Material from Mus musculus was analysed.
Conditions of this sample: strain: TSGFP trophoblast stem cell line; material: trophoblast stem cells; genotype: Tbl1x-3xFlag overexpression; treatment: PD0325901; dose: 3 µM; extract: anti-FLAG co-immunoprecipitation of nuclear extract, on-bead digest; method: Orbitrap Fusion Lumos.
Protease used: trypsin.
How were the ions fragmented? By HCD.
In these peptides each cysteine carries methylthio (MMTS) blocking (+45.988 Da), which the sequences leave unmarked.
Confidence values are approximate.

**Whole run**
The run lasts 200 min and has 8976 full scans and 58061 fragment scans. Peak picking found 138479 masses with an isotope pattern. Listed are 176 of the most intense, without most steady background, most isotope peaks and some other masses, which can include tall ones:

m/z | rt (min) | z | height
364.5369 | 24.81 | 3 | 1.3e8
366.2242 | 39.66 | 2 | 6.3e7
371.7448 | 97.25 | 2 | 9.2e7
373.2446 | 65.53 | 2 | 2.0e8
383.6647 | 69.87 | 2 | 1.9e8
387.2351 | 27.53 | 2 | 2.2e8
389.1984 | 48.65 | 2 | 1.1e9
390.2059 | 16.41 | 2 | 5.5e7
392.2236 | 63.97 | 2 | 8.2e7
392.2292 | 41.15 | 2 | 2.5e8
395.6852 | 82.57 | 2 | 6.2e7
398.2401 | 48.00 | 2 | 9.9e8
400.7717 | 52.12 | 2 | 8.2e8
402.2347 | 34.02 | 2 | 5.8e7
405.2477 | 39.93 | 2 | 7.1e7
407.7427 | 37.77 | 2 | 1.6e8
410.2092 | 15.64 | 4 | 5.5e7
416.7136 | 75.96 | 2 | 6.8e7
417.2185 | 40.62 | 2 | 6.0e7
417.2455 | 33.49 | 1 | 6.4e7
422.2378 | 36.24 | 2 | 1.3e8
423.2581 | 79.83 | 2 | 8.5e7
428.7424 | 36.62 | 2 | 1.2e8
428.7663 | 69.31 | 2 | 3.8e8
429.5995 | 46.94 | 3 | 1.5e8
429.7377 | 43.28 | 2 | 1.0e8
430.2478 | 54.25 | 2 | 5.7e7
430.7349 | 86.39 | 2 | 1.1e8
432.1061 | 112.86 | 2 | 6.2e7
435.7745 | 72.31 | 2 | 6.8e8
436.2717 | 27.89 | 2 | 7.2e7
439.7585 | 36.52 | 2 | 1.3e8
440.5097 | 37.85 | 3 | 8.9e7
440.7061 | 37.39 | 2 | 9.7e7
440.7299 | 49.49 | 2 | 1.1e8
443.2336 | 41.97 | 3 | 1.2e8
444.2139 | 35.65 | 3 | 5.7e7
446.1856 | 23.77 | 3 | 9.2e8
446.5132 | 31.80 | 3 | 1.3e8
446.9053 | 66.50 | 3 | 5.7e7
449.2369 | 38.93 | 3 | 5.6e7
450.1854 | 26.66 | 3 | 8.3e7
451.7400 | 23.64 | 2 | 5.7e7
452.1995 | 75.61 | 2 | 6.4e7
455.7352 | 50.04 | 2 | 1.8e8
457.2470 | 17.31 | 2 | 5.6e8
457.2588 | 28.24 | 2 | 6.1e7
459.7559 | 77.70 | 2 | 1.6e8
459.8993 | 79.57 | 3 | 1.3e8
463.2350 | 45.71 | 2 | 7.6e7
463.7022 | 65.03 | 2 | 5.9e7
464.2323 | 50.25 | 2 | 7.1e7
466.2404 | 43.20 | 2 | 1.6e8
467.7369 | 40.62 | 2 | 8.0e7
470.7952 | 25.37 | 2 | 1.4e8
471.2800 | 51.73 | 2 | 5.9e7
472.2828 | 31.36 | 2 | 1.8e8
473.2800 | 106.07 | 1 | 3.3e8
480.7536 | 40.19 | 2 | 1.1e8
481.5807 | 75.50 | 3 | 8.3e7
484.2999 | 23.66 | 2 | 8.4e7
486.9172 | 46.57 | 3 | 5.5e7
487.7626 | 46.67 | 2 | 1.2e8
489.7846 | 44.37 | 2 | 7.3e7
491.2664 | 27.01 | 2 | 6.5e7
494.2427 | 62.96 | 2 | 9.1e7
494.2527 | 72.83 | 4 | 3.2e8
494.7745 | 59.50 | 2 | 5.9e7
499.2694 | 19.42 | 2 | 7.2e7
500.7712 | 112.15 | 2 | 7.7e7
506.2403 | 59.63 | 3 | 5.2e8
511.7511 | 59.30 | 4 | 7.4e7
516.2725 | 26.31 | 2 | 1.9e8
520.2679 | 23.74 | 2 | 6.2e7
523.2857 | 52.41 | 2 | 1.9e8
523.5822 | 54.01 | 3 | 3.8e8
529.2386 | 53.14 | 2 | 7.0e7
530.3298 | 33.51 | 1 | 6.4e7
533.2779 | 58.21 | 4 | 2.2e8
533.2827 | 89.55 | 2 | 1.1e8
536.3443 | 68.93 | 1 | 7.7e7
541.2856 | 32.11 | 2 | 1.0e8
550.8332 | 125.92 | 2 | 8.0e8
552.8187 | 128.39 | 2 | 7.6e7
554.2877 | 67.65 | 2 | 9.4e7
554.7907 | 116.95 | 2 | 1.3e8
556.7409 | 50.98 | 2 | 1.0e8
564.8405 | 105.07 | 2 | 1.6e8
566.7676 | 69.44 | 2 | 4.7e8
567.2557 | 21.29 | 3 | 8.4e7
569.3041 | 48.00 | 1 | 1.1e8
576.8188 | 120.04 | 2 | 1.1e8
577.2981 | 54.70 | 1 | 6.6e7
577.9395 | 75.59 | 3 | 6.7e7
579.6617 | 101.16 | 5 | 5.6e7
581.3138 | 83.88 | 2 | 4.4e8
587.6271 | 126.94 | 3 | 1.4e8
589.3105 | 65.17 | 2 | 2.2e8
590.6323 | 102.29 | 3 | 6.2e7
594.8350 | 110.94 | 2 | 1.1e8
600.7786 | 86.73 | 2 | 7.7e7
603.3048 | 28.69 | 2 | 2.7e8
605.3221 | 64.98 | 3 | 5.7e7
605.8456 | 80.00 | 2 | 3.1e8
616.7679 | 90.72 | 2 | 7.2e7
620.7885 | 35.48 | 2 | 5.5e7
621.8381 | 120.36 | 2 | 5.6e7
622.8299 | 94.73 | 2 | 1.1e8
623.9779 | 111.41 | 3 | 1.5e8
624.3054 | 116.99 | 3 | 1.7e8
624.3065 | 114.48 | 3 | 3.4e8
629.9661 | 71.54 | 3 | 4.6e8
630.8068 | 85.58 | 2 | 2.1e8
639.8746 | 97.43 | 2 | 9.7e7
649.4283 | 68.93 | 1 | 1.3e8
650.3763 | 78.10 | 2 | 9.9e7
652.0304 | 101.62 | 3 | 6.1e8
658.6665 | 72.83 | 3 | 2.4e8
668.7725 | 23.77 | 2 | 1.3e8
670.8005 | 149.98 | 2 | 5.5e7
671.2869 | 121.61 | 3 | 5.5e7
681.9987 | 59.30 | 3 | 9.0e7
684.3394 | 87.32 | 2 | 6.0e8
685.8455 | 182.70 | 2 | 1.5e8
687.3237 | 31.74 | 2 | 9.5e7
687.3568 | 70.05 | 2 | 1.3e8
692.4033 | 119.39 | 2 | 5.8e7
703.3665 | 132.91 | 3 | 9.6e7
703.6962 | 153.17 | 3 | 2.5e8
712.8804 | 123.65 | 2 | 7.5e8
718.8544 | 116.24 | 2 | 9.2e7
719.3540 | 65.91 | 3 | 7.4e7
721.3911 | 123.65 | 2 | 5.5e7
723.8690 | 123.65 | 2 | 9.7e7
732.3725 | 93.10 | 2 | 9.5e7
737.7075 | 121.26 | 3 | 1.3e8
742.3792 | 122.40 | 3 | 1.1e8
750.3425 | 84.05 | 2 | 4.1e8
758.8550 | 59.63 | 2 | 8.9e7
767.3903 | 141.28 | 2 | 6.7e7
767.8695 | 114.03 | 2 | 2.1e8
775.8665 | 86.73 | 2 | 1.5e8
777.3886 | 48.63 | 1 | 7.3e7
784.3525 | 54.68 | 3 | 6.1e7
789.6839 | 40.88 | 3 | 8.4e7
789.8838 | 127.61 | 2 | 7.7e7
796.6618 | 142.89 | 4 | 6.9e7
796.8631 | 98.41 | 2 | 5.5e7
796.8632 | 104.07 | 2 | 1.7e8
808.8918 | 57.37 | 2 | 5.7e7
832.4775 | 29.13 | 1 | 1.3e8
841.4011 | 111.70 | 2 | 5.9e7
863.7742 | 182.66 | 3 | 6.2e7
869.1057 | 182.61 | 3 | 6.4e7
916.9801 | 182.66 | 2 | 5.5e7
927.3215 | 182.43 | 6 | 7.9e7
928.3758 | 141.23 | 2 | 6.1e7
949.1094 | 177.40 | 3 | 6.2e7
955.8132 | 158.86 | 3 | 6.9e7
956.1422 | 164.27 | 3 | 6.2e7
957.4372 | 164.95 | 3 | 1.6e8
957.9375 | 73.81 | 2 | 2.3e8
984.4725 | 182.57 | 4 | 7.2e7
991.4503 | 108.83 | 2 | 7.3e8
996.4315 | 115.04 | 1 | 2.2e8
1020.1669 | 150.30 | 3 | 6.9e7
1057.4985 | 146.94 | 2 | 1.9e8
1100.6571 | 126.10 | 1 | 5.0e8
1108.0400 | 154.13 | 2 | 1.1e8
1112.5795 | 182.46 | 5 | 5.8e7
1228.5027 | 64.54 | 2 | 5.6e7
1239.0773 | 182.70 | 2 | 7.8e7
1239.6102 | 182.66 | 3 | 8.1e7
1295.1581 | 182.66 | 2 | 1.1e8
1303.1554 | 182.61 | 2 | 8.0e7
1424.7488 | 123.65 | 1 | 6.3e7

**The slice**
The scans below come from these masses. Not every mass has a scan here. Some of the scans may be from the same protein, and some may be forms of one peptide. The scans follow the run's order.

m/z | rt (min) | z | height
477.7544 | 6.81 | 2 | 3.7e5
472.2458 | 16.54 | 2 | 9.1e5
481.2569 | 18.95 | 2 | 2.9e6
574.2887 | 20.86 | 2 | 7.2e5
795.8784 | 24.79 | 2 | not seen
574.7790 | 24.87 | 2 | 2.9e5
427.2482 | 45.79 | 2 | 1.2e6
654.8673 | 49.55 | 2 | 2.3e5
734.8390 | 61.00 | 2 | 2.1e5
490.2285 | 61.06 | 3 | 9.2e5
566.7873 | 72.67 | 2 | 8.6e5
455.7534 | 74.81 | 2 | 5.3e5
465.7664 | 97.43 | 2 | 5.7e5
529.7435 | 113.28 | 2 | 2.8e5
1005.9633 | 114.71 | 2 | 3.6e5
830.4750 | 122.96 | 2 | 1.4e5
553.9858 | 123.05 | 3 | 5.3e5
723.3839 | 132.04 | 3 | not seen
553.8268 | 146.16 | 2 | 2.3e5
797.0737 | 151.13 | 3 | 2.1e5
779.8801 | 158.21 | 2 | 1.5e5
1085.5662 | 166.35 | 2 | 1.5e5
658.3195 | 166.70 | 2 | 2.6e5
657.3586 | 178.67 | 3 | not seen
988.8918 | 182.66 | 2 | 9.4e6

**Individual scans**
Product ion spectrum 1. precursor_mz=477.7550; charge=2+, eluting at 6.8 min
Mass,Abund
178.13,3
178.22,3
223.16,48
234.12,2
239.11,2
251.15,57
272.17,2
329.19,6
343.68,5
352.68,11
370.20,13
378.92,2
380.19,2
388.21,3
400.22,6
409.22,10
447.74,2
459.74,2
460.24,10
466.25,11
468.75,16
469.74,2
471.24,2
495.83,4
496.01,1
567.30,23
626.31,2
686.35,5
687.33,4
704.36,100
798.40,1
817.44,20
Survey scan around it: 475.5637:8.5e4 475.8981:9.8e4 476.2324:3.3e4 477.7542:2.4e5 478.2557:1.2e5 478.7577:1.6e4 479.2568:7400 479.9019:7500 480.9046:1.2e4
Match: HLHTHGPR - 0.99
Source protein: Transcriptional repressor protein YY1 (Yy1, Q00899)
Ions assigned: 223.16 a2 | 239.11 HT internal | 251.15 b2 | 272.17 y2 | 329.19 y3 | 343.68 y6-H2O^2+ | 352.68 y6^2+ | 370.20 b3-H2O | 388.21 b3 | 400.22 y7-H2O^2+ | 409.22 y7^2+ | 466.25 y4 | 468.75 prec-H2O^2+ | 471.24 b4-H2O | 567.30 y5 | 626.31 b5 | 686.35 y6-H2O | 687.33 y6-NH3 | 704.36 y6 | 817.44 y7

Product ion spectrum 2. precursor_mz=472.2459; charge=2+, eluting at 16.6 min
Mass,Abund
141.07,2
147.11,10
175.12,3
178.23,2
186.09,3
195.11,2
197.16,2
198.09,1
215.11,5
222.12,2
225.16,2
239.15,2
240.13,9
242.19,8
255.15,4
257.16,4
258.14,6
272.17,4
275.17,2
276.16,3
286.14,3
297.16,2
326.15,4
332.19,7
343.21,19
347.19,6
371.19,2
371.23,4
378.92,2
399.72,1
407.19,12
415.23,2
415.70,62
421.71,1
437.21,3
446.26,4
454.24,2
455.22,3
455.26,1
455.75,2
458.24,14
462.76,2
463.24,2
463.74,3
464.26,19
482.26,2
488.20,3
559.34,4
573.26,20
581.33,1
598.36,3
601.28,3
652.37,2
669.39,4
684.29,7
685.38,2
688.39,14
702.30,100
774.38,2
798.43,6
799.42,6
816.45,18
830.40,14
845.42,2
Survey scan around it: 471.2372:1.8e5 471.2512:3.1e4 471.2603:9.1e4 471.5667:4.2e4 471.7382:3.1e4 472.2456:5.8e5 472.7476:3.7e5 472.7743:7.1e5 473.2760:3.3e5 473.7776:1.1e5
Match: IKEDDAPR - 0.99
Source protein: Transcriptional repressor protein YY1 (Yy1, Q00899)
Ions assigned: 175.12 y1 | 225.16 b2-NH3 | 240.13 KE-H2O internal | 242.19 b2 | 255.15 y2-NH3 | 258.14 KE internal | 272.17 y2 | 343.21 y3 | 371.23 b3 | 407.19 y7-NH3^2+ | 415.70 y7^2+ | 458.24 y4 | 463.24 prec-H2O^2+ | 463.74 prec-NH3^2+ | 488.20 KEDD internal | 573.26 y5 | 601.28 b5 | 684.29 y6-H2O | 702.30 y6 | 830.40 y7
Likely co-fragmented peptide: KQEIVAEK/2 at m/z 472.77, with 147.11 y1 | 257.16 b2 | 276.16 y2 | 347.19 y3 | 446.26 y4 | 559.34 y5 | 598.36 b5 | 669.39 b6 | 688.39 y6 | 798.43 b7 | 816.45 y7

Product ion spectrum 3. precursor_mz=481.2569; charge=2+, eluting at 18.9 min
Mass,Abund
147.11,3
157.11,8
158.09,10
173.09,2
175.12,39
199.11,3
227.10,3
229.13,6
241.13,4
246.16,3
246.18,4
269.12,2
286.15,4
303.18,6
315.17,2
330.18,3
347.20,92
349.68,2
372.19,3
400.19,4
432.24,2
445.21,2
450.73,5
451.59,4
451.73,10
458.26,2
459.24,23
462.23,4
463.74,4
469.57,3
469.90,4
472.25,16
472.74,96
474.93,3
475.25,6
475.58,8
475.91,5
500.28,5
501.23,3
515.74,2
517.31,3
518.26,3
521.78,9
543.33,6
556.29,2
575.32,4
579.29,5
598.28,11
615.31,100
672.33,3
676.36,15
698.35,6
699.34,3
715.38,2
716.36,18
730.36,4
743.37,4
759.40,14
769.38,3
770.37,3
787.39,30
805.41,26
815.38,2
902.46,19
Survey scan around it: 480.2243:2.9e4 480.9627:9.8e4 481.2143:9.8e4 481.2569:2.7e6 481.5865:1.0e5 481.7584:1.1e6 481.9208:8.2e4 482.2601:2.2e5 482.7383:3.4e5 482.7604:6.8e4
Match: RETLDTAR - 0.99
Source protein: Scm-like with four MBT domains protein 2 (Sfmbt2, Q5DTW2)
Ions assigned: 157.11 y1-H2O | 158.09 y1-NH3 | 173.09 TA internal | 175.12 y1 | 229.13 y2-NH3 | 246.16 y2 | 269.12 b2-NH3 | 286.15 b2 | 330.18 y3-NH3 | 347.20 y3 | 349.68 b6-H2O^2+ | 445.21 y4-NH3 | 462.23 y4 | 472.25 prec-H2O^2+ | 472.74 prec-NH3^2+ | 500.28 b4 | 575.32 y5 | 598.28 b5-NH3 | 615.31 b5 | 676.36 y6 | 698.35 b6-H2O | 699.34 b6-NH3 | 716.36 b6 | 759.40 a7 | 769.38 b7-H2O | 770.37 b7-NH3 | 787.39 b7 | 805.41 y7

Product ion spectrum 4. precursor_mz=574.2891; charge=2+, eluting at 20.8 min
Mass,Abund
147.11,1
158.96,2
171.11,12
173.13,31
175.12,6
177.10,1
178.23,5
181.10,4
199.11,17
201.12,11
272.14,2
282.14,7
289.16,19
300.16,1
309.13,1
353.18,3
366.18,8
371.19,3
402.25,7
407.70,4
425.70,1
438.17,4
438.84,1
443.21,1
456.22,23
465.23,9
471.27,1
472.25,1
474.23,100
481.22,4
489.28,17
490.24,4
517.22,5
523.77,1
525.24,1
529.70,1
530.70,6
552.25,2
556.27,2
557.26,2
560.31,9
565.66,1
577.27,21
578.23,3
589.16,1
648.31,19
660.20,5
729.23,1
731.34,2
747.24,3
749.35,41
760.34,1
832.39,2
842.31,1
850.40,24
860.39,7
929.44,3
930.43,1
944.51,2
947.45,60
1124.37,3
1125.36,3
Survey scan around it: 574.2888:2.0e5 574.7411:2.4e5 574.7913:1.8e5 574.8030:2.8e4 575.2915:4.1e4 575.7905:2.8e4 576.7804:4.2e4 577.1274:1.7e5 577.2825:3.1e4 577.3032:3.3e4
Match: TVPTTASSNNR - 0.99
Source protein: Scm-like with four MBT domains protein 2 (Sfmbt2, Q5DTW2)
Ions assigned: 171.11 PT-CO internal | 173.13 a2 | 175.12 y1 | 181.10 PT-H2O internal | 199.11 PT internal | 201.12 b2 | 272.14 y2-NH3 | 282.14 PTT-H2O internal | 289.16 y2 | 300.16 PTT internal | 366.18 y7-H2O^2+ | 371.19 PTTA internal | 425.70 y8^2+ | 465.23 y9-H2O^2+ | 474.23 y9^2+ | 490.24 y4 | 523.77 y10^2+ | 577.27 y5 | 648.31 y6 | 731.34 y7-H2O | 749.35 y7 | 832.39 y8-H2O | 850.40 y8 | 929.44 y9-H2O | 930.43 y9-NH3 | 947.45 y9

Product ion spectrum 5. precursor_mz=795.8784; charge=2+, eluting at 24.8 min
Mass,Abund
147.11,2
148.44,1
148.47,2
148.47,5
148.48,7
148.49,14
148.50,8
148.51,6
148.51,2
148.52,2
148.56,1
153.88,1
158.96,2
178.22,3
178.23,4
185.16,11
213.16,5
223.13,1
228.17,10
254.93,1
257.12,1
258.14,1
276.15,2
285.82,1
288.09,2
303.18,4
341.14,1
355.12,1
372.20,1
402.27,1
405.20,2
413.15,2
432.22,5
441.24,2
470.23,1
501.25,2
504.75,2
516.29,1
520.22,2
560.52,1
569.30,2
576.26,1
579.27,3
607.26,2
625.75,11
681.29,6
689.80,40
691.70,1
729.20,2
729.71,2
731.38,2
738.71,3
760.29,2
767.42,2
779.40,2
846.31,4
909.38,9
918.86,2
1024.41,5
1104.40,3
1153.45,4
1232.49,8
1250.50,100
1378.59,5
Match: IVKPEDSSQSDEEK - 0.99
Source protein: Scm-like with four MBT domains protein 2 (Sfmbt2, Q5DTW2)
Ions assigned: 147.11 y1 | 185.16 a2 | 213.16 b2 | 228.17 VK internal | 258.14 y2-H2O | 276.15 y2 | 405.20 y3 | 470.23 KPED internal | 520.22 y4 | 607.26 y5 | 625.75 y11^2+ | 681.29 y12-NH3^2+ | 689.80 y12^2+ | 909.38 y8 | 1024.41 y9 | 1153.45 y10 | 1232.49 y11-H2O | 1250.50 y11 | 1378.59 y12

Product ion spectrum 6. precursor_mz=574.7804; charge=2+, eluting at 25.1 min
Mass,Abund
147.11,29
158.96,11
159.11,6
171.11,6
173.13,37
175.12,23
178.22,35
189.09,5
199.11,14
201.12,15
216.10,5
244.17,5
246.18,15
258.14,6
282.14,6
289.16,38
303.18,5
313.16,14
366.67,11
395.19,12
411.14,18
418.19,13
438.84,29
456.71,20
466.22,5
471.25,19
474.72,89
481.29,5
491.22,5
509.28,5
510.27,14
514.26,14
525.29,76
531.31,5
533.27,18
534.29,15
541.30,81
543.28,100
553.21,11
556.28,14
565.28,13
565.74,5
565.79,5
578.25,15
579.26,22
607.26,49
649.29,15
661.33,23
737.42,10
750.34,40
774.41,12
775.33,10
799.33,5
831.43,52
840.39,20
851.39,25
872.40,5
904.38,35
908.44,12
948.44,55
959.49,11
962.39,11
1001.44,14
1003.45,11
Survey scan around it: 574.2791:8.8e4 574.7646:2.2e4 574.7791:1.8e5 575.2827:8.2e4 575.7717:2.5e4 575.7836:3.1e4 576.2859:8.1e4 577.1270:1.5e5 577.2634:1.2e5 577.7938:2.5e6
Against scan 4, this peptide measures about 0.98 Da heavier. Shared peaks include scan 4's b2, y1 and y2. Moved by the same mass: scan 4's y4 to 491.22, y5 to 578.25, y6 to 649.29, y7 to 750.34, y8 to 851.39.
Match: TVPTTASSN(deam)NR - 0.95
Source protein: Scm-like with four MBT domains protein 2 (Sfmbt2, Q5DTW2)
Ions assigned: 173.13 a2 | 175.12 y1 | 201.12 b2 | 289.16 y2 | 366.67 y7-H2O^2+ | 474.72 y9^2+ | 491.22 y4 | 578.25 y5 | 649.29 y6 | 750.34 y7 | 851.39 y8 | 948.44 y9

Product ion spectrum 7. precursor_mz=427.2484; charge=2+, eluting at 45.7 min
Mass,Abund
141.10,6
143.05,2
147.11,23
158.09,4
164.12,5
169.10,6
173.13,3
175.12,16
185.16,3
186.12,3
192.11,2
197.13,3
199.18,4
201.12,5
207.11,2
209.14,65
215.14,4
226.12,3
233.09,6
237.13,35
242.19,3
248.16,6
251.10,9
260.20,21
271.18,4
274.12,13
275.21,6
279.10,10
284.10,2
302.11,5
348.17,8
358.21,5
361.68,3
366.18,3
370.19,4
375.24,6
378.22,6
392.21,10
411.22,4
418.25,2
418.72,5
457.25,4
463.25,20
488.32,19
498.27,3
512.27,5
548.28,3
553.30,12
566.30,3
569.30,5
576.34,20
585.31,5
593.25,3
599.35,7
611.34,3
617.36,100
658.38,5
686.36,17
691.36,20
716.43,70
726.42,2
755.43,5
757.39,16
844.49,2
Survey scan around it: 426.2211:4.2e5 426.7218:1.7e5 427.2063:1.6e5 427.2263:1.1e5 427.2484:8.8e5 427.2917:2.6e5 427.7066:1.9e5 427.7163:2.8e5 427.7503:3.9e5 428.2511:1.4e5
Match: HVEISIR - 0.99
Source protein: Scm-like with four MBT domains protein 2 (Sfmbt2, Q5DTW2)
Ions assigned: 158.09 y1-NH3 | 173.13 IS-CO internal | 175.12 y1 | 201.12 IS internal | 209.14 a2 | 237.13 b2 | 271.18 y2-NH3 | 348.17 b3-H2O | 358.21 y3-NH3 | 366.18 b3 | 375.24 y3 | 418.25 prec-H2O^2+ | 488.32 y4 | 548.28 b5-H2O | 566.30 b5 | 599.35 y5-H2O | 617.36 y5 | 716.43 y6

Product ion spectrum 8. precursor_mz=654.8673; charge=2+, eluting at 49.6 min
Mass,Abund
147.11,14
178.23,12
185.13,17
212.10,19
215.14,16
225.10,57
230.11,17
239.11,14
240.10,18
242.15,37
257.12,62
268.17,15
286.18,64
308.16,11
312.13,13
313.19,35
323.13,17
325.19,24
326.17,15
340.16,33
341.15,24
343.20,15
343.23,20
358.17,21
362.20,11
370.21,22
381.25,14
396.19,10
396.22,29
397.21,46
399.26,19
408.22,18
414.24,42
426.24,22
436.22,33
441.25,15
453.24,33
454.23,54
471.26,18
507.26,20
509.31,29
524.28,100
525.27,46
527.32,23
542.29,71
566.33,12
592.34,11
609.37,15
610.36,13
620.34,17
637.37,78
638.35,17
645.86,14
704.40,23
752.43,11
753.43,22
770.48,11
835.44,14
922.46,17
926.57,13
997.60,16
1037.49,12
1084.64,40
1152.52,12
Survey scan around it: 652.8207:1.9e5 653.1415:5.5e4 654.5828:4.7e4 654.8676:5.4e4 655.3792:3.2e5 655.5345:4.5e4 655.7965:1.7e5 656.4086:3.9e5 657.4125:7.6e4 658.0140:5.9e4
Match: SHSAGVTVGVAPVK - 0.90
Source protein: Complement component C8 alpha chain (C8a, Q8K182)
Ions assigned: 147.11 y1 | 225.10 b2 | 312.13 b3 | 343.23 y3 | 645.86 prec-H2O^2+ | 770.48 y8 | 926.57 y10 | 997.60 y11 | 1084.64 y12
Likely co-fragmented peptide: GTDDSMTLQSQK/2 at m/z 655.80, with 362.20 y3 | 704.40 y6 | 835.44 y7 | 922.46 y8 | 1037.49 y9 | 1152.52 y10

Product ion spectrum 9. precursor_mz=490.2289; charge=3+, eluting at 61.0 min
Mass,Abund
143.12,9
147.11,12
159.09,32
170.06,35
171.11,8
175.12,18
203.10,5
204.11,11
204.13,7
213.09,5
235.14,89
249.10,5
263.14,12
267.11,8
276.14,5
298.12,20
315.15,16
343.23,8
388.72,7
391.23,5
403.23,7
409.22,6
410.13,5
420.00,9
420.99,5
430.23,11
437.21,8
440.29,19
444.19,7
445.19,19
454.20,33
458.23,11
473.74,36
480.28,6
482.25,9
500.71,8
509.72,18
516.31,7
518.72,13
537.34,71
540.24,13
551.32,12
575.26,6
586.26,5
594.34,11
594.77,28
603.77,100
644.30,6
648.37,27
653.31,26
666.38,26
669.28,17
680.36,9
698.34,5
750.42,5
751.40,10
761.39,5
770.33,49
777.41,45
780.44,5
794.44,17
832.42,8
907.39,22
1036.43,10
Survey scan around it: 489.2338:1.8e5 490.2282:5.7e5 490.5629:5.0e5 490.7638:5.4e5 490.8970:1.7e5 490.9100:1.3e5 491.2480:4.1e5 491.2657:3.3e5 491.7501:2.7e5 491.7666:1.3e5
Match: YVGLEHTESYDR - 0.99
Source protein: Scm-like with four MBT domains protein 2 (Sfmbt2, Q5DTW2)
Ions assigned: 143.12 GL-CO internal | 171.11 GL internal | 175.12 y1 | 235.14 a2 | 249.10 EH-H2O internal | 263.14 b2 | 267.11 EH internal | 437.21 GLEH internal | 445.19 y7-H2O^2+ | 454.20 y7^2+ | 509.72 y8-H2O^2+ | 518.72 y8^2+ | 540.24 y4 | 575.26 y9^2+ | 594.77 y10-H2O^2+ | 603.77 y10^2+ | 644.30 y11-H2O^2+ | 653.31 y11^2+ | 669.28 y5 | 770.33 y6 | 907.39 y7 | 1036.43 y8
Likely co-fragmented peptide: WQEPPPVK/2 at m/z 490.76, with 147.11 y1 | 315.15 b2 | 343.23 y3 | 440.29 y4 | 444.19 b3 | 537.34 y5 | 666.38 y6 | 794.44 y7

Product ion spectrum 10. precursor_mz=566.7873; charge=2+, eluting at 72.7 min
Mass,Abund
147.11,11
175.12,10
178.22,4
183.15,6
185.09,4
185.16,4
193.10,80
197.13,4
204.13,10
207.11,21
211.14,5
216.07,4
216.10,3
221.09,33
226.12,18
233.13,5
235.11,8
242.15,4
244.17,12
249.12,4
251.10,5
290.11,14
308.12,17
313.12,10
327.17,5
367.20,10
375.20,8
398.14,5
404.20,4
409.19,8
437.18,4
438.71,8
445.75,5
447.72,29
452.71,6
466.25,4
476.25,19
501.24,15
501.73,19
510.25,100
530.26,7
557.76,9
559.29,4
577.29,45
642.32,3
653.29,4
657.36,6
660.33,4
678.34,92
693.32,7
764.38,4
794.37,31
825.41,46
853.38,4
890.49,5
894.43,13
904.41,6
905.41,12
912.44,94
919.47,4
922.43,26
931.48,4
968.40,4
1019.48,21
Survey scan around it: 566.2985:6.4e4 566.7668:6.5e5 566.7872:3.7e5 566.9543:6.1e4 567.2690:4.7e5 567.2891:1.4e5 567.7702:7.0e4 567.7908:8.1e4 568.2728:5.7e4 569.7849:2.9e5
Match: IPQTYYYGK - 0.99
Source protein: a variant or close relative of Scm-like with four MBT domains protein 2 (Sfmbt2, Q5DTW2)
Ions assigned: 147.11 y1 | 183.15 a2 | 204.13 y2 | 211.14 b2 | 327.17 PQT internal | 367.20 y3 | 452.71 y7-H2O^2+ | 501.24 y8-H2O^2+ | 501.73 y8-NH3^2+ | 510.25 y8^2+ | 530.26 y4 | 653.29 PQTYY internal | 693.32 y5 | 794.37 y6 | 904.41 y7-H2O | 905.41 y7-NH3 | 922.43 y7 | 1019.48 y8
Likely co-fragmented peptide: GYSFTTTAER/2 at m/z 566.77, with 175.12 y1 | 221.09 b2 | 308.12 b3 | 375.20 y3 | 476.25 y4 | 577.29 y5 | 678.34 y6 | 825.41 y7 | 912.44 y8

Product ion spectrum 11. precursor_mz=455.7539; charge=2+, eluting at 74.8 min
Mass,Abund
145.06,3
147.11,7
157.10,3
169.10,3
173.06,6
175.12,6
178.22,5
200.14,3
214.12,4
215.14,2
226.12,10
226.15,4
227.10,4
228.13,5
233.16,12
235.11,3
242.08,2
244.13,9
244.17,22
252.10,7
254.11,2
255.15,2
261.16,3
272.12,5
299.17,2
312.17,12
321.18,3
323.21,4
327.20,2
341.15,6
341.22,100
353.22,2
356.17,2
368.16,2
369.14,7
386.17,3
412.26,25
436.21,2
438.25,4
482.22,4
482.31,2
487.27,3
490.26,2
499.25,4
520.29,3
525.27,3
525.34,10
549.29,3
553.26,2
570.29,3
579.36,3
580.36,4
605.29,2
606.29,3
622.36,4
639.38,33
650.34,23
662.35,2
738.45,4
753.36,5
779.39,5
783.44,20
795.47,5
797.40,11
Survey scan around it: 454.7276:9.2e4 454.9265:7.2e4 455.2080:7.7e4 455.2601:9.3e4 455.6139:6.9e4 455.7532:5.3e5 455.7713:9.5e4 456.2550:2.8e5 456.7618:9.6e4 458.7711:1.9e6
Match: N(deam)GVNLAPPK - 0.98
Source protein: Scm-like with four MBT domains protein 2 (Sfmbt2, Q5DTW2)
Ions assigned: 145.06 a2 | 147.11 y1 | 157.10 GV internal | 169.10 AP internal | 173.06 b2 | 200.14 NL-CO internal | 214.12 VN internal | 226.15 y2-H2O | 228.13 NL internal | 244.13 a3 | 244.17 y2 | 254.11 b3-H2O | 272.12 b3 | 299.17 NLA internal | 323.21 y3-H2O | 327.20 VNL internal | 341.22 y3 | 368.16 b4-H2O | 369.14 b4-NH3 | 386.17 b4 | 412.26 y4 | 482.22 b5-NH3 | 499.25 b5 | 525.34 y5 | 553.26 b6-NH3 | 570.29 b6 | 622.36 y6-NH3 | 639.38 y6 | 738.45 y7 | 795.47 y8

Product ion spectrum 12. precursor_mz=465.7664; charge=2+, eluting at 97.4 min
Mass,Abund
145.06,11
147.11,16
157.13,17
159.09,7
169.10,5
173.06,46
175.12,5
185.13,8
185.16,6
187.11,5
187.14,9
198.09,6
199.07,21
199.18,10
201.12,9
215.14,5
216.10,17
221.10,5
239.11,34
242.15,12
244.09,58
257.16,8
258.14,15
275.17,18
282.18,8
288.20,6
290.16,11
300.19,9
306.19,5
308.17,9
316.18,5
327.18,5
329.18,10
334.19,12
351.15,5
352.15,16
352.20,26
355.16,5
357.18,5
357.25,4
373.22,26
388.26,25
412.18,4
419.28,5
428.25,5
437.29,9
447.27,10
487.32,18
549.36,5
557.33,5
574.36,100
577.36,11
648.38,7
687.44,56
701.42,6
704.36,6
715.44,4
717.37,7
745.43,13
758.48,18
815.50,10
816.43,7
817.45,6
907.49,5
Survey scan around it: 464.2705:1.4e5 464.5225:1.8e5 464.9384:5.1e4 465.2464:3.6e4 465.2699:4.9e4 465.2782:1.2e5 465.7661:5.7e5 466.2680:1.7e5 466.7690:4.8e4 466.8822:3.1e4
Match: DQLSRRR - 0.70; AKEDVLQK - 0.15
Another sequence also explains some of the peaks.
Source protein: Liprin-alpha-3 (Ppfia3, P60469), if the peptide is right
Ions assigned (first sequence): 175.12 y1 | 216.10 a2 | 244.09 b2 | 329.18 a3 | 357.18 b3 | 487.32 y3 | 557.33 y4-NH3 | 574.36 y4 | 687.44 y5 | 815.50 y6

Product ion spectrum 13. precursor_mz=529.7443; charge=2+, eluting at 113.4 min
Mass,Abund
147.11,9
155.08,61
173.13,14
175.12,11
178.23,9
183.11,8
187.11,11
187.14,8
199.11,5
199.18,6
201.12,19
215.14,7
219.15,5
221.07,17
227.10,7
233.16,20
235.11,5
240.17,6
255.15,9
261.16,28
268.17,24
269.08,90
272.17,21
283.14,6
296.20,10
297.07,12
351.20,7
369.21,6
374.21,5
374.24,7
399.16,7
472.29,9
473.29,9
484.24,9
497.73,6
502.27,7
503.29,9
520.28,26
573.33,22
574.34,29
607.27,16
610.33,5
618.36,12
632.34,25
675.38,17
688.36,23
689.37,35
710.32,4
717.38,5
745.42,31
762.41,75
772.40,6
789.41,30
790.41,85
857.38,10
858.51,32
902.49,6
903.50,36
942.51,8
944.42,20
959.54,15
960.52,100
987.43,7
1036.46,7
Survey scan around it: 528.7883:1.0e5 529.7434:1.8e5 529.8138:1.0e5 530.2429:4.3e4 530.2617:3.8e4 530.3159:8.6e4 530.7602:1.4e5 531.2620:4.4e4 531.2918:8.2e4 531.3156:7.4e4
Match: CFSGPFLNK - 0.99
Source protein: Scm-like with four MBT domains protein 2 (Sfmbt2, Q5DTW2)
Ions assigned: 147.11 y1 | 261.16 y2 | 269.08 a2 | 297.07 b2 | 374.24 y3 | 618.36 y5 | 675.38 y6 | 762.41 y7
Likely co-fragmented peptide: VTLLENLTR/2 at m/z 529.81, with 175.12 y1 | 201.12 b2 | 503.29 y4 | 632.34 y5 | 745.42 y6 | 858.51 y7

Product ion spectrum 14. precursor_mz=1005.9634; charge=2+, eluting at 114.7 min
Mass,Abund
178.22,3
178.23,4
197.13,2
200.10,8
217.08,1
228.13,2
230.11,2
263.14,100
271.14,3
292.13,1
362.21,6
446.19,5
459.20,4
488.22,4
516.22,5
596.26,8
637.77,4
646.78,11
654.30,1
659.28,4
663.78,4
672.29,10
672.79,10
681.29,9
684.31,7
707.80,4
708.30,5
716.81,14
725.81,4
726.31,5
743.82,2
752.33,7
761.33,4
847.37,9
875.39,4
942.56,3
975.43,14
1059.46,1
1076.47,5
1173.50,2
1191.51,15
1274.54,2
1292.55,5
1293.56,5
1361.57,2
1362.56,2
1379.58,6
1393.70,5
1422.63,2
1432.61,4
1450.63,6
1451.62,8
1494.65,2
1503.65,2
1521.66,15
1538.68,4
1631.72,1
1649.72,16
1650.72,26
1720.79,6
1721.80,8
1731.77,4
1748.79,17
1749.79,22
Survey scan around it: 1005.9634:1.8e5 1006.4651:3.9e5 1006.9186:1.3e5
Match: TGYHGPAYQTDTSAAQVPF - 0.99
Source protein: Scm-like with four MBT domains protein 2 (Sfmbt2, Q5DTW2)
Ions assigned: 197.13 VP internal | 200.10 AQ internal | 217.08 TD internal | 228.13 QV internal | 230.11 QT internal | 263.14 y2 | 271.14 AAQ internal | 292.13 YQ internal | 362.21 y3 | 446.19 QTDT internal | 459.20 b4 | 488.22 b9^2+ | 516.22 b5 | 596.26 b11^2+ | 637.77 b12-H2O^2+ | 646.78 b12^2+ | 681.29 b13-H2O^2+ | 684.31 b7 | 716.81 b14-H2O^2+ | 725.81 b14^2+ | 726.31 b14^2+ isotope | 752.33 b15-H2O^2+ | 761.33 b15^2+ | 847.37 b8 | 975.43 b9 | 1059.46 b10-NH3 | 1076.47 b10 | 1173.50 b11-H2O | 1191.51 b11 | 1274.54 b12-H2O | 1292.55 b12 | 1293.56 b12 isotope | 1361.57 b13-H2O | 1362.56 b13-NH3 | 1379.58 b13 | 1422.63 a14 | 1432.61 b14-H2O | 1450.63 b14 | 1451.62 b14 isotope | 1503.65 b15-H2O | 1521.66 b15 | 1631.72 b16-H2O | 1649.72 b16 | 1650.72 b16 isotope | 1720.79 a17 | 1721.80 a17 isotope | 1731.77 b17-NH3 | 1748.79 b17 | 1749.79 b17 isotope

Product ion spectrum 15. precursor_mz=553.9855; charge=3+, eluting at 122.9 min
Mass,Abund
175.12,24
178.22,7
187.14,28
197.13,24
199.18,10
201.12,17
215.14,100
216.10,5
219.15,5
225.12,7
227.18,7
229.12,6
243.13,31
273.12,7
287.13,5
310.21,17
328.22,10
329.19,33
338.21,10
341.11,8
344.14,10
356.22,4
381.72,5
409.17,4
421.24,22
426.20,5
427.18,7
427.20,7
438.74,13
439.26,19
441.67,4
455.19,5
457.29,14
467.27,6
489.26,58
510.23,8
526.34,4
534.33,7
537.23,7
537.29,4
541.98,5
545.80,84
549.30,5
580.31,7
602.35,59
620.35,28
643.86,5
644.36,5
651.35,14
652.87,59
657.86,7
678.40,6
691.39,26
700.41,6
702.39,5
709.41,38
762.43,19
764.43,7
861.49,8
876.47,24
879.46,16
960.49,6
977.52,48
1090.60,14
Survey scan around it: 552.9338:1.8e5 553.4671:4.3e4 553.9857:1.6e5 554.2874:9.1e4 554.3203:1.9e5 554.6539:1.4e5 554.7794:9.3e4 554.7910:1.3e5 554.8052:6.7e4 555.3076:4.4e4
Match: EILTLITNAAYKPGR - 0.99
Source protein: Scm-like with four MBT domains protein 2 (Sfmbt2, Q5DTW2)
Ions assigned: 175.12 y1 | 199.18 IL-CO internal | 215.14 a2 | 216.10 TN internal | 225.12 b2-H2O | 227.18 IL internal | 243.13 b2 | 287.13 TNA internal | 328.22 a3 | 329.19 y3 | 338.21 b3-H2O | 356.22 b3 | 381.72 y7^2+ | 438.74 y8^2+ | 439.26 b4-H2O | 457.29 y4 | 489.26 y9^2+ | 537.29 y10-NH3^2+ | 545.80 y10^2+ | 602.35 y11^2+ | 620.35 y5 | 643.86 y12-H2O^2+ | 644.36 y12-NH3^2+ | 652.87 y12^2+ | 657.86 b12-NH3^2+ | 691.39 y6 | 700.41 y13-H2O^2+ | 709.41 y13^2+ | 762.43 y7 | 876.47 y8 | 960.49 y9-NH3 | 977.52 y9 | 1090.60 y10

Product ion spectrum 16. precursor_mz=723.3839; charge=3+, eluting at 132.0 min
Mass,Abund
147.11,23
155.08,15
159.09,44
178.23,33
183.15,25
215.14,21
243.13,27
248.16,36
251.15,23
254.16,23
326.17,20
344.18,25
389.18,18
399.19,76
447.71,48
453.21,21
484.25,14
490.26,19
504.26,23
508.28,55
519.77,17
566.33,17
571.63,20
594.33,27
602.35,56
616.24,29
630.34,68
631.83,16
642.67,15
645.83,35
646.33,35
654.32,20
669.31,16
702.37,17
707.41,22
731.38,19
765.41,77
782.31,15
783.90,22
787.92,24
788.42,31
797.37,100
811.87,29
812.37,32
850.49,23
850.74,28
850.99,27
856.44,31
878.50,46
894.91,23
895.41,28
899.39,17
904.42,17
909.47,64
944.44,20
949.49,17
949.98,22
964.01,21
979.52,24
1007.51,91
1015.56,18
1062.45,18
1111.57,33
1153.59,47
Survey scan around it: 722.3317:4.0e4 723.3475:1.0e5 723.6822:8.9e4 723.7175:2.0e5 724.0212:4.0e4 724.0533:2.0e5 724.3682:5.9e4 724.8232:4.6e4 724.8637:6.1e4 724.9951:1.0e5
Match: LETLHISDPFHIYPASVTK - 0.99
Source protein: Scm-like with four MBT domains protein 2 (Sfmbt2, Q5DTW2)
Ions assigned: 147.11 y1 | 215.14 a2 | 243.13 b2 | 248.16 y2 | 326.17 b3-H2O | 344.18 b3 | 453.21 HISD internal | 508.28 y9^2+ | 566.33 a5 | 594.33 b5 | 602.35 y6 | 630.34 y11^2+ | 642.67 y17^3+ | 645.83 b11^2+ | 646.33 b11^2+ isotope | 702.37 b12^2+ | 707.41 b6 | 731.38 y13^2+ | 765.41 y7 | 783.90 b13^2+ | 787.92 y14^2+ | 788.42 y14^2+ isotope | 856.44 y15^2+ | 878.50 y8 | 909.47 b8 | 1015.56 y9 | 1153.59 b10

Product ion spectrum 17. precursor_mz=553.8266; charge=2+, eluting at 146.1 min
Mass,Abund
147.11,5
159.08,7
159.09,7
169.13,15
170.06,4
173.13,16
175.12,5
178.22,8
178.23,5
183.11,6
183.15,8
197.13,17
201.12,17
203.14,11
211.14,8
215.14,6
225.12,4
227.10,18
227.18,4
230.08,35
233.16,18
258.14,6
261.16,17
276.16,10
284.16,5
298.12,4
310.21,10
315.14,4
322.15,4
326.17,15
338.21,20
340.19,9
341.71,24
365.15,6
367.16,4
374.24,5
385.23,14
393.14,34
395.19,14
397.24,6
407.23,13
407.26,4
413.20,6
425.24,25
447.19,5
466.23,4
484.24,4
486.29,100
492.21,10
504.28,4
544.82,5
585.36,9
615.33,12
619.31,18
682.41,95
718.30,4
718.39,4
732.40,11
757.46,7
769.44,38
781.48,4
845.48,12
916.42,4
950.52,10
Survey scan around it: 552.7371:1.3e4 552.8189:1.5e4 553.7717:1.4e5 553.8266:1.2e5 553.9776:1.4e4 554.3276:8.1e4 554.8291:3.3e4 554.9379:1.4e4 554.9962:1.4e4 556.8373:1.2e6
Match: (pyro)-QLLSPVPIEK - 0.99
Source protein: Scm-like with four MBT domains protein 2 (Sfmbt2, Q5DTW2)
Ions assigned: 147.11 y1 | 173.13 LS-CO internal | 183.11 LS-H2O internal | 183.15 PI-CO internal | 197.13 a2 | 201.12 LS internal | 211.14 PI internal | 225.12 b2 | 227.18 LL internal | 258.14 y2-H2O | 276.16 y2 | 284.16 SPV internal | 310.21 a3 | 338.21 b3 | 340.19 PIE internal | 341.71 y6^2+ | 385.23 y7^2+ | 397.24 a4 | 407.23 b4-H2O | 407.26 PVPI internal | 425.24 b4 | 486.29 y4 | 504.28 b5-H2O | 544.82 prec-H2O^2+ | 585.36 y5 | 682.41 y6 | 769.44 y7

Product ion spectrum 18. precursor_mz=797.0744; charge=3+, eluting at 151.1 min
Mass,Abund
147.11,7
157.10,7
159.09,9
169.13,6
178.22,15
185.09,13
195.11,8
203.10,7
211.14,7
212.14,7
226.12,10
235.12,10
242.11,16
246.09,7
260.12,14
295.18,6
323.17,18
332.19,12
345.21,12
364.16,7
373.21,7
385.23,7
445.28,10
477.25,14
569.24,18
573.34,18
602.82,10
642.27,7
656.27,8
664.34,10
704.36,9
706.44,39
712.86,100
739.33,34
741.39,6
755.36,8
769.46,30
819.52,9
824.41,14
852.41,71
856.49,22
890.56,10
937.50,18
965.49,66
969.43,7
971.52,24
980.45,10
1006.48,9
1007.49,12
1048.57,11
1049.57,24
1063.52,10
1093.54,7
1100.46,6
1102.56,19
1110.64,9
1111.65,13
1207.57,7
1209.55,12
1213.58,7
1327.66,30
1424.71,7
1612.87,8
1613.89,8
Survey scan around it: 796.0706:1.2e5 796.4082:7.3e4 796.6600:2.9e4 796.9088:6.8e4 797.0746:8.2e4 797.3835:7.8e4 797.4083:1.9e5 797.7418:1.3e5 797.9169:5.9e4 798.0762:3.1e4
Match: IPHELCLLPPQMDSPVGAINAK - 0.99
Source protein: Scm-like with four MBT domains protein 2 (Sfmbt2, Q5DTW2)
Ions assigned: 147.11 y1 | 157.10 VG internal | 185.09 SP internal | 195.11 PP internal | 211.14 b2 | 226.12 PQ internal | 235.12 PH internal | 323.17 PPQ internal | 332.19 y3 | 364.16 PHE internal | 385.23 y8^2+ | 445.28 y4 | 477.25 b4 | 569.24 PPQMD internal | 573.34 y6 | 656.27 PPQMDS internal | 664.34 y13^2+ | 704.36 y14-NH3^2+ | 712.86 y14^2+ | 739.33 b6 | 769.46 y8 | 824.41 a7 | 852.41 b7 | 856.49 y9 | 937.50 a8 | 965.49 b8 | 971.52 y10 | 1102.56 y11 | 1213.58 y12-NH3 | 1327.66 y13 | 1424.71 y14

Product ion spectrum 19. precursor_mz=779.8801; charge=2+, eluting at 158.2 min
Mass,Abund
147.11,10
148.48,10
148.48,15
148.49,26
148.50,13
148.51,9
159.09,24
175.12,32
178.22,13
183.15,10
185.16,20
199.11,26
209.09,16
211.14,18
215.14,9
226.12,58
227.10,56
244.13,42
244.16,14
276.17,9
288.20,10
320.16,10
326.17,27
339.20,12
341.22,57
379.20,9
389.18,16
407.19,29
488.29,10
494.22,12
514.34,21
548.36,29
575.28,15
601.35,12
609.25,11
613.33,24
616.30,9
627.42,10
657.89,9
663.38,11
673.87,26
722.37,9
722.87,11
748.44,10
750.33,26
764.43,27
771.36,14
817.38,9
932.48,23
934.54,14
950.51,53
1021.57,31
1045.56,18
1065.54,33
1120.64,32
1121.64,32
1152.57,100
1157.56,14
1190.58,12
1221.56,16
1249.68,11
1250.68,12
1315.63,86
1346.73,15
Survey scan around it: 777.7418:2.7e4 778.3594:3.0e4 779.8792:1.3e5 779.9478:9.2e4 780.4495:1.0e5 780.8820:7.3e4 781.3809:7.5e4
Match: DKYSDWTDFLIR - 0.99
Source protein: Scm-like with four MBT domains protein 2 (Sfmbt2, Q5DTW2)
Ions assigned: 159.09 immonium W | 175.12 y1 | 226.12 b2-H2O | 227.10 b2-NH3 | 244.13 b2 | 288.20 y2 | 379.20 a3 | 389.18 b3-H2O | 407.19 b3 | 494.22 b4 | 548.36 y4 | 609.25 b5 | 663.38 y5 | 722.37 y11^2+ | 722.87 y11^2+ isotope | 764.43 y6 | 771.36 prec-NH3^2+ | 950.51 y7 | 1065.54 y8 | 1152.57 y9 | 1315.63 y10

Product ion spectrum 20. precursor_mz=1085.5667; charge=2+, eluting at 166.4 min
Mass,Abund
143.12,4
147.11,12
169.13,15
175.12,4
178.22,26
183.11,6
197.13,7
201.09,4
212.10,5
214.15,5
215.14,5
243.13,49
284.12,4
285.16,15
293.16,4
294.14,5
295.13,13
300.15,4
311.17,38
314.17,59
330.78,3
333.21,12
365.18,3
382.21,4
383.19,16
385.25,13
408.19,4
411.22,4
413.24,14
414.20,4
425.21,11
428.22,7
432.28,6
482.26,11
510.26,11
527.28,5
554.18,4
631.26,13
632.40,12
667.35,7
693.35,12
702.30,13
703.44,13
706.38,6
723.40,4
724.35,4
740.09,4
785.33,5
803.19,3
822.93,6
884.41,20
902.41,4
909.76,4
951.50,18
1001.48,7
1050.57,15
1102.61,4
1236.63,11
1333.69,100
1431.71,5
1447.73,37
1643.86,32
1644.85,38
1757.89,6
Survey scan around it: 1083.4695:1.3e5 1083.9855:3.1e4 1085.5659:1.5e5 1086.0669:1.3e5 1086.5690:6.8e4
Match: LEAVNPVNPGEVCVATVVSVK - 0.99
Source protein: Scm-like with four MBT domains protein 2 (Sfmbt2, Q5DTW2)
Ions assigned: 147.11 y1 | 169.13 PV-CO internal | 197.13 PV internal | 201.09 EA internal | 212.10 NP internal | 215.14 a2 | 243.13 b2 | 284.12 PGE internal | 285.16 AVN internal | 300.15 EAV internal | 311.17 VNP internal | 314.17 b3 | 333.21 y3 | 382.21 AVNP internal | 383.19 PGEV internal | 385.25 a4 | 413.24 b4 | 414.20 EAVN internal | 425.21 NPVN internal | 432.28 y4 | 510.26 b5-NH3 | 527.28 b5 | 631.26 PGEVCV internal | 632.40 y6 | 667.35 y13^2+ | 703.44 y7 | 706.38 b7-NH3 | 723.40 b7 | 951.50 y9 | 1050.57 y10 | 1236.63 y12 | 1333.69 y13 | 1447.73 y14 | 1643.86 y16 | 1644.85 y16 isotope | 1757.89 y17

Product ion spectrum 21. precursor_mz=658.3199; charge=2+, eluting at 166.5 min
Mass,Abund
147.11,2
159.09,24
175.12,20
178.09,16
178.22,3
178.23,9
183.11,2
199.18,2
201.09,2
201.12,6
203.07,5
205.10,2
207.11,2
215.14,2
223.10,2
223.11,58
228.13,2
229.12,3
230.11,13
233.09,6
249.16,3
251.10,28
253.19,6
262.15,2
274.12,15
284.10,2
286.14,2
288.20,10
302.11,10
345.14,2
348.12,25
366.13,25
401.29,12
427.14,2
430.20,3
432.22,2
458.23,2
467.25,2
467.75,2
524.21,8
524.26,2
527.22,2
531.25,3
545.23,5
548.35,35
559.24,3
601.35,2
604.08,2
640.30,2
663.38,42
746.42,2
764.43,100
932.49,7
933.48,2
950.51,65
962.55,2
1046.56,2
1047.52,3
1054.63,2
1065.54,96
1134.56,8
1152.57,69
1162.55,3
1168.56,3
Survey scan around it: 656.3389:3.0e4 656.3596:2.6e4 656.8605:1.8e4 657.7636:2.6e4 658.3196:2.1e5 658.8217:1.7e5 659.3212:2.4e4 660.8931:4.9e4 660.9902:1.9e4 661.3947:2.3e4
Compared with scan 19, this peptide measures about 243.12 Da lighter. Recurring here: scan 19's y1, y2, y4, y5, y6, y7, y8 and y9. Shifted by that mass: scan 19's b4 to 251.10 (b2 here), b5 to 366.13 (b3 here).
Match: YSDWTDFLIR - 0.99
Source protein: Scm-like with four MBT domains protein 2 (Sfmbt2, Q5DTW2)
Ions assigned: 159.09 immonium W | 175.12 y1 | 203.07 SD internal | 223.11 a2 | 233.09 b2-H2O | 251.10 b2 | 274.12 DW-CO internal | 288.20 y2 | 302.11 DW internal | 348.12 b3-H2O | 366.13 b3 | 401.29 y3 | 467.25 y7-NH3^2+ | 467.75 y7-NH3^2+ isotope | 524.26 y8-H2O^2+ | 548.35 y4 | 663.38 y5 | 746.42 y6-H2O | 764.43 y6 | 932.49 y7-H2O | 933.48 y7-NH3 | 950.51 y7 | 1047.52 y8-H2O | 1065.54 y8 | 1134.56 y9-H2O | 1152.57 y9

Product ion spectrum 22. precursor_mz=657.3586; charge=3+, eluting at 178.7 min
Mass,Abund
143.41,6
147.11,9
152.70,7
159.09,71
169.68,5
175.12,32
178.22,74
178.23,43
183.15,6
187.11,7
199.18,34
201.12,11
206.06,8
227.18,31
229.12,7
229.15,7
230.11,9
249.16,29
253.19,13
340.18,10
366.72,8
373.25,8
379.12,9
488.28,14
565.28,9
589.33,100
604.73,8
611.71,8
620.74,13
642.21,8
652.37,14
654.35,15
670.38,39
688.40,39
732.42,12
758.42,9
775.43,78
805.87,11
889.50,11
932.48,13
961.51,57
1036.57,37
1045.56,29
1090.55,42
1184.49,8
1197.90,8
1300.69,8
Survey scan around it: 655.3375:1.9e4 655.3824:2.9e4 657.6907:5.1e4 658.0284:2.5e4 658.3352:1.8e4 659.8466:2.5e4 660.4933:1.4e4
Match: LILESNPLEWSVTDVVR - 0.99
Source protein: Scm-like with four MBT domains protein 2 (Sfmbt2, Q5DTW2)
Ions assigned: 159.09 immonium W | 175.12 y1 | 187.11 SV internal | 199.18 a2 | 201.12 VT internal | 227.18 b2 | 340.18 PLE internal | 373.25 y3 | 488.28 y4 | 589.33 y5 | 652.37 b6-H2O | 670.38 b6 | 688.40 y6 | 775.43 y7 | 961.51 y8 | 1090.55 y9 | 1300.69 y11

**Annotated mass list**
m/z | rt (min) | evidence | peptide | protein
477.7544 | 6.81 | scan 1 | HLHTHGPR | Yy1
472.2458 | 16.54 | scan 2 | IKEDDAPR | Yy1
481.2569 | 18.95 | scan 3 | RETLDTAR | Sfmbt2
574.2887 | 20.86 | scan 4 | TVPTTASSNNR | Sfmbt2
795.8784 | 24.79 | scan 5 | IVKPEDSSQSDEEK | Sfmbt2
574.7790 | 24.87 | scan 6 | TVPTTASSN(deam)NR | Sfmbt2
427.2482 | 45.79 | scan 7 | HVEISIR | Sfmbt2
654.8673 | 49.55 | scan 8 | SHSAGVTVGVAPVK | C8a
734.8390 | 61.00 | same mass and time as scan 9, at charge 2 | YVGLEHTESYDR | Sfmbt2
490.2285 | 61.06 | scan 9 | YVGLEHTESYDR | Sfmbt2
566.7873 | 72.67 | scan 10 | IPQTYYYGK | a variant or close relative of Sfmbt2
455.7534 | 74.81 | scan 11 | N(deam)GVNLAPPK | Sfmbt2
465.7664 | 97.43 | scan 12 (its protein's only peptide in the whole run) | DQLSRRR (uncertain) | Ppfia3, if the peptide is right (rests on one peptide)
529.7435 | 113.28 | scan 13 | CFSGPFLNK | Sfmbt2
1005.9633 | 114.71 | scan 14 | TGYHGPAYQTDTSAAQVPF | Sfmbt2
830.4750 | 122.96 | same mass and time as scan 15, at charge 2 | EILTLITNAAYKPGR | Sfmbt2
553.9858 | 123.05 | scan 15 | EILTLITNAAYKPGR | Sfmbt2
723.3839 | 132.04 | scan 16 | LETLHISDPFHIYPASVTK | Sfmbt2
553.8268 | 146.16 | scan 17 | (pyro)-QLLSPVPIEK | Sfmbt2
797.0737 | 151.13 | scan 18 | IPHELCLLPPQMDSPVGAINAK | Sfmbt2
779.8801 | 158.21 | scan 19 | DKYSDWTDFLIR | Sfmbt2
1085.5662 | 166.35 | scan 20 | LEAVNPVNPGEVCVATVVSVK | Sfmbt2
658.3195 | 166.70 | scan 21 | YSDWTDFLIR | Sfmbt2
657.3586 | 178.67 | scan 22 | LILESNPLEWSVTDVVR | Sfmbt2
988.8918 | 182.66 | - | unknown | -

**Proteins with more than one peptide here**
- Scans 1 and 2: 2 peptides of Transcriptional repressor protein YY1 (Yy1, Q00899). These scans cover residues 287-294 and 316-323 of its 414 residues.
- Scans 3, 4, 5, 6, 7, 9, 10, 11, 13, 14, 15, 16, 17, 18, 19, 20, 21 and 22: 17 peptides of Scm-like with four MBT domains protein 2 (Sfmbt2, Q5DTW2) or of its close relatives.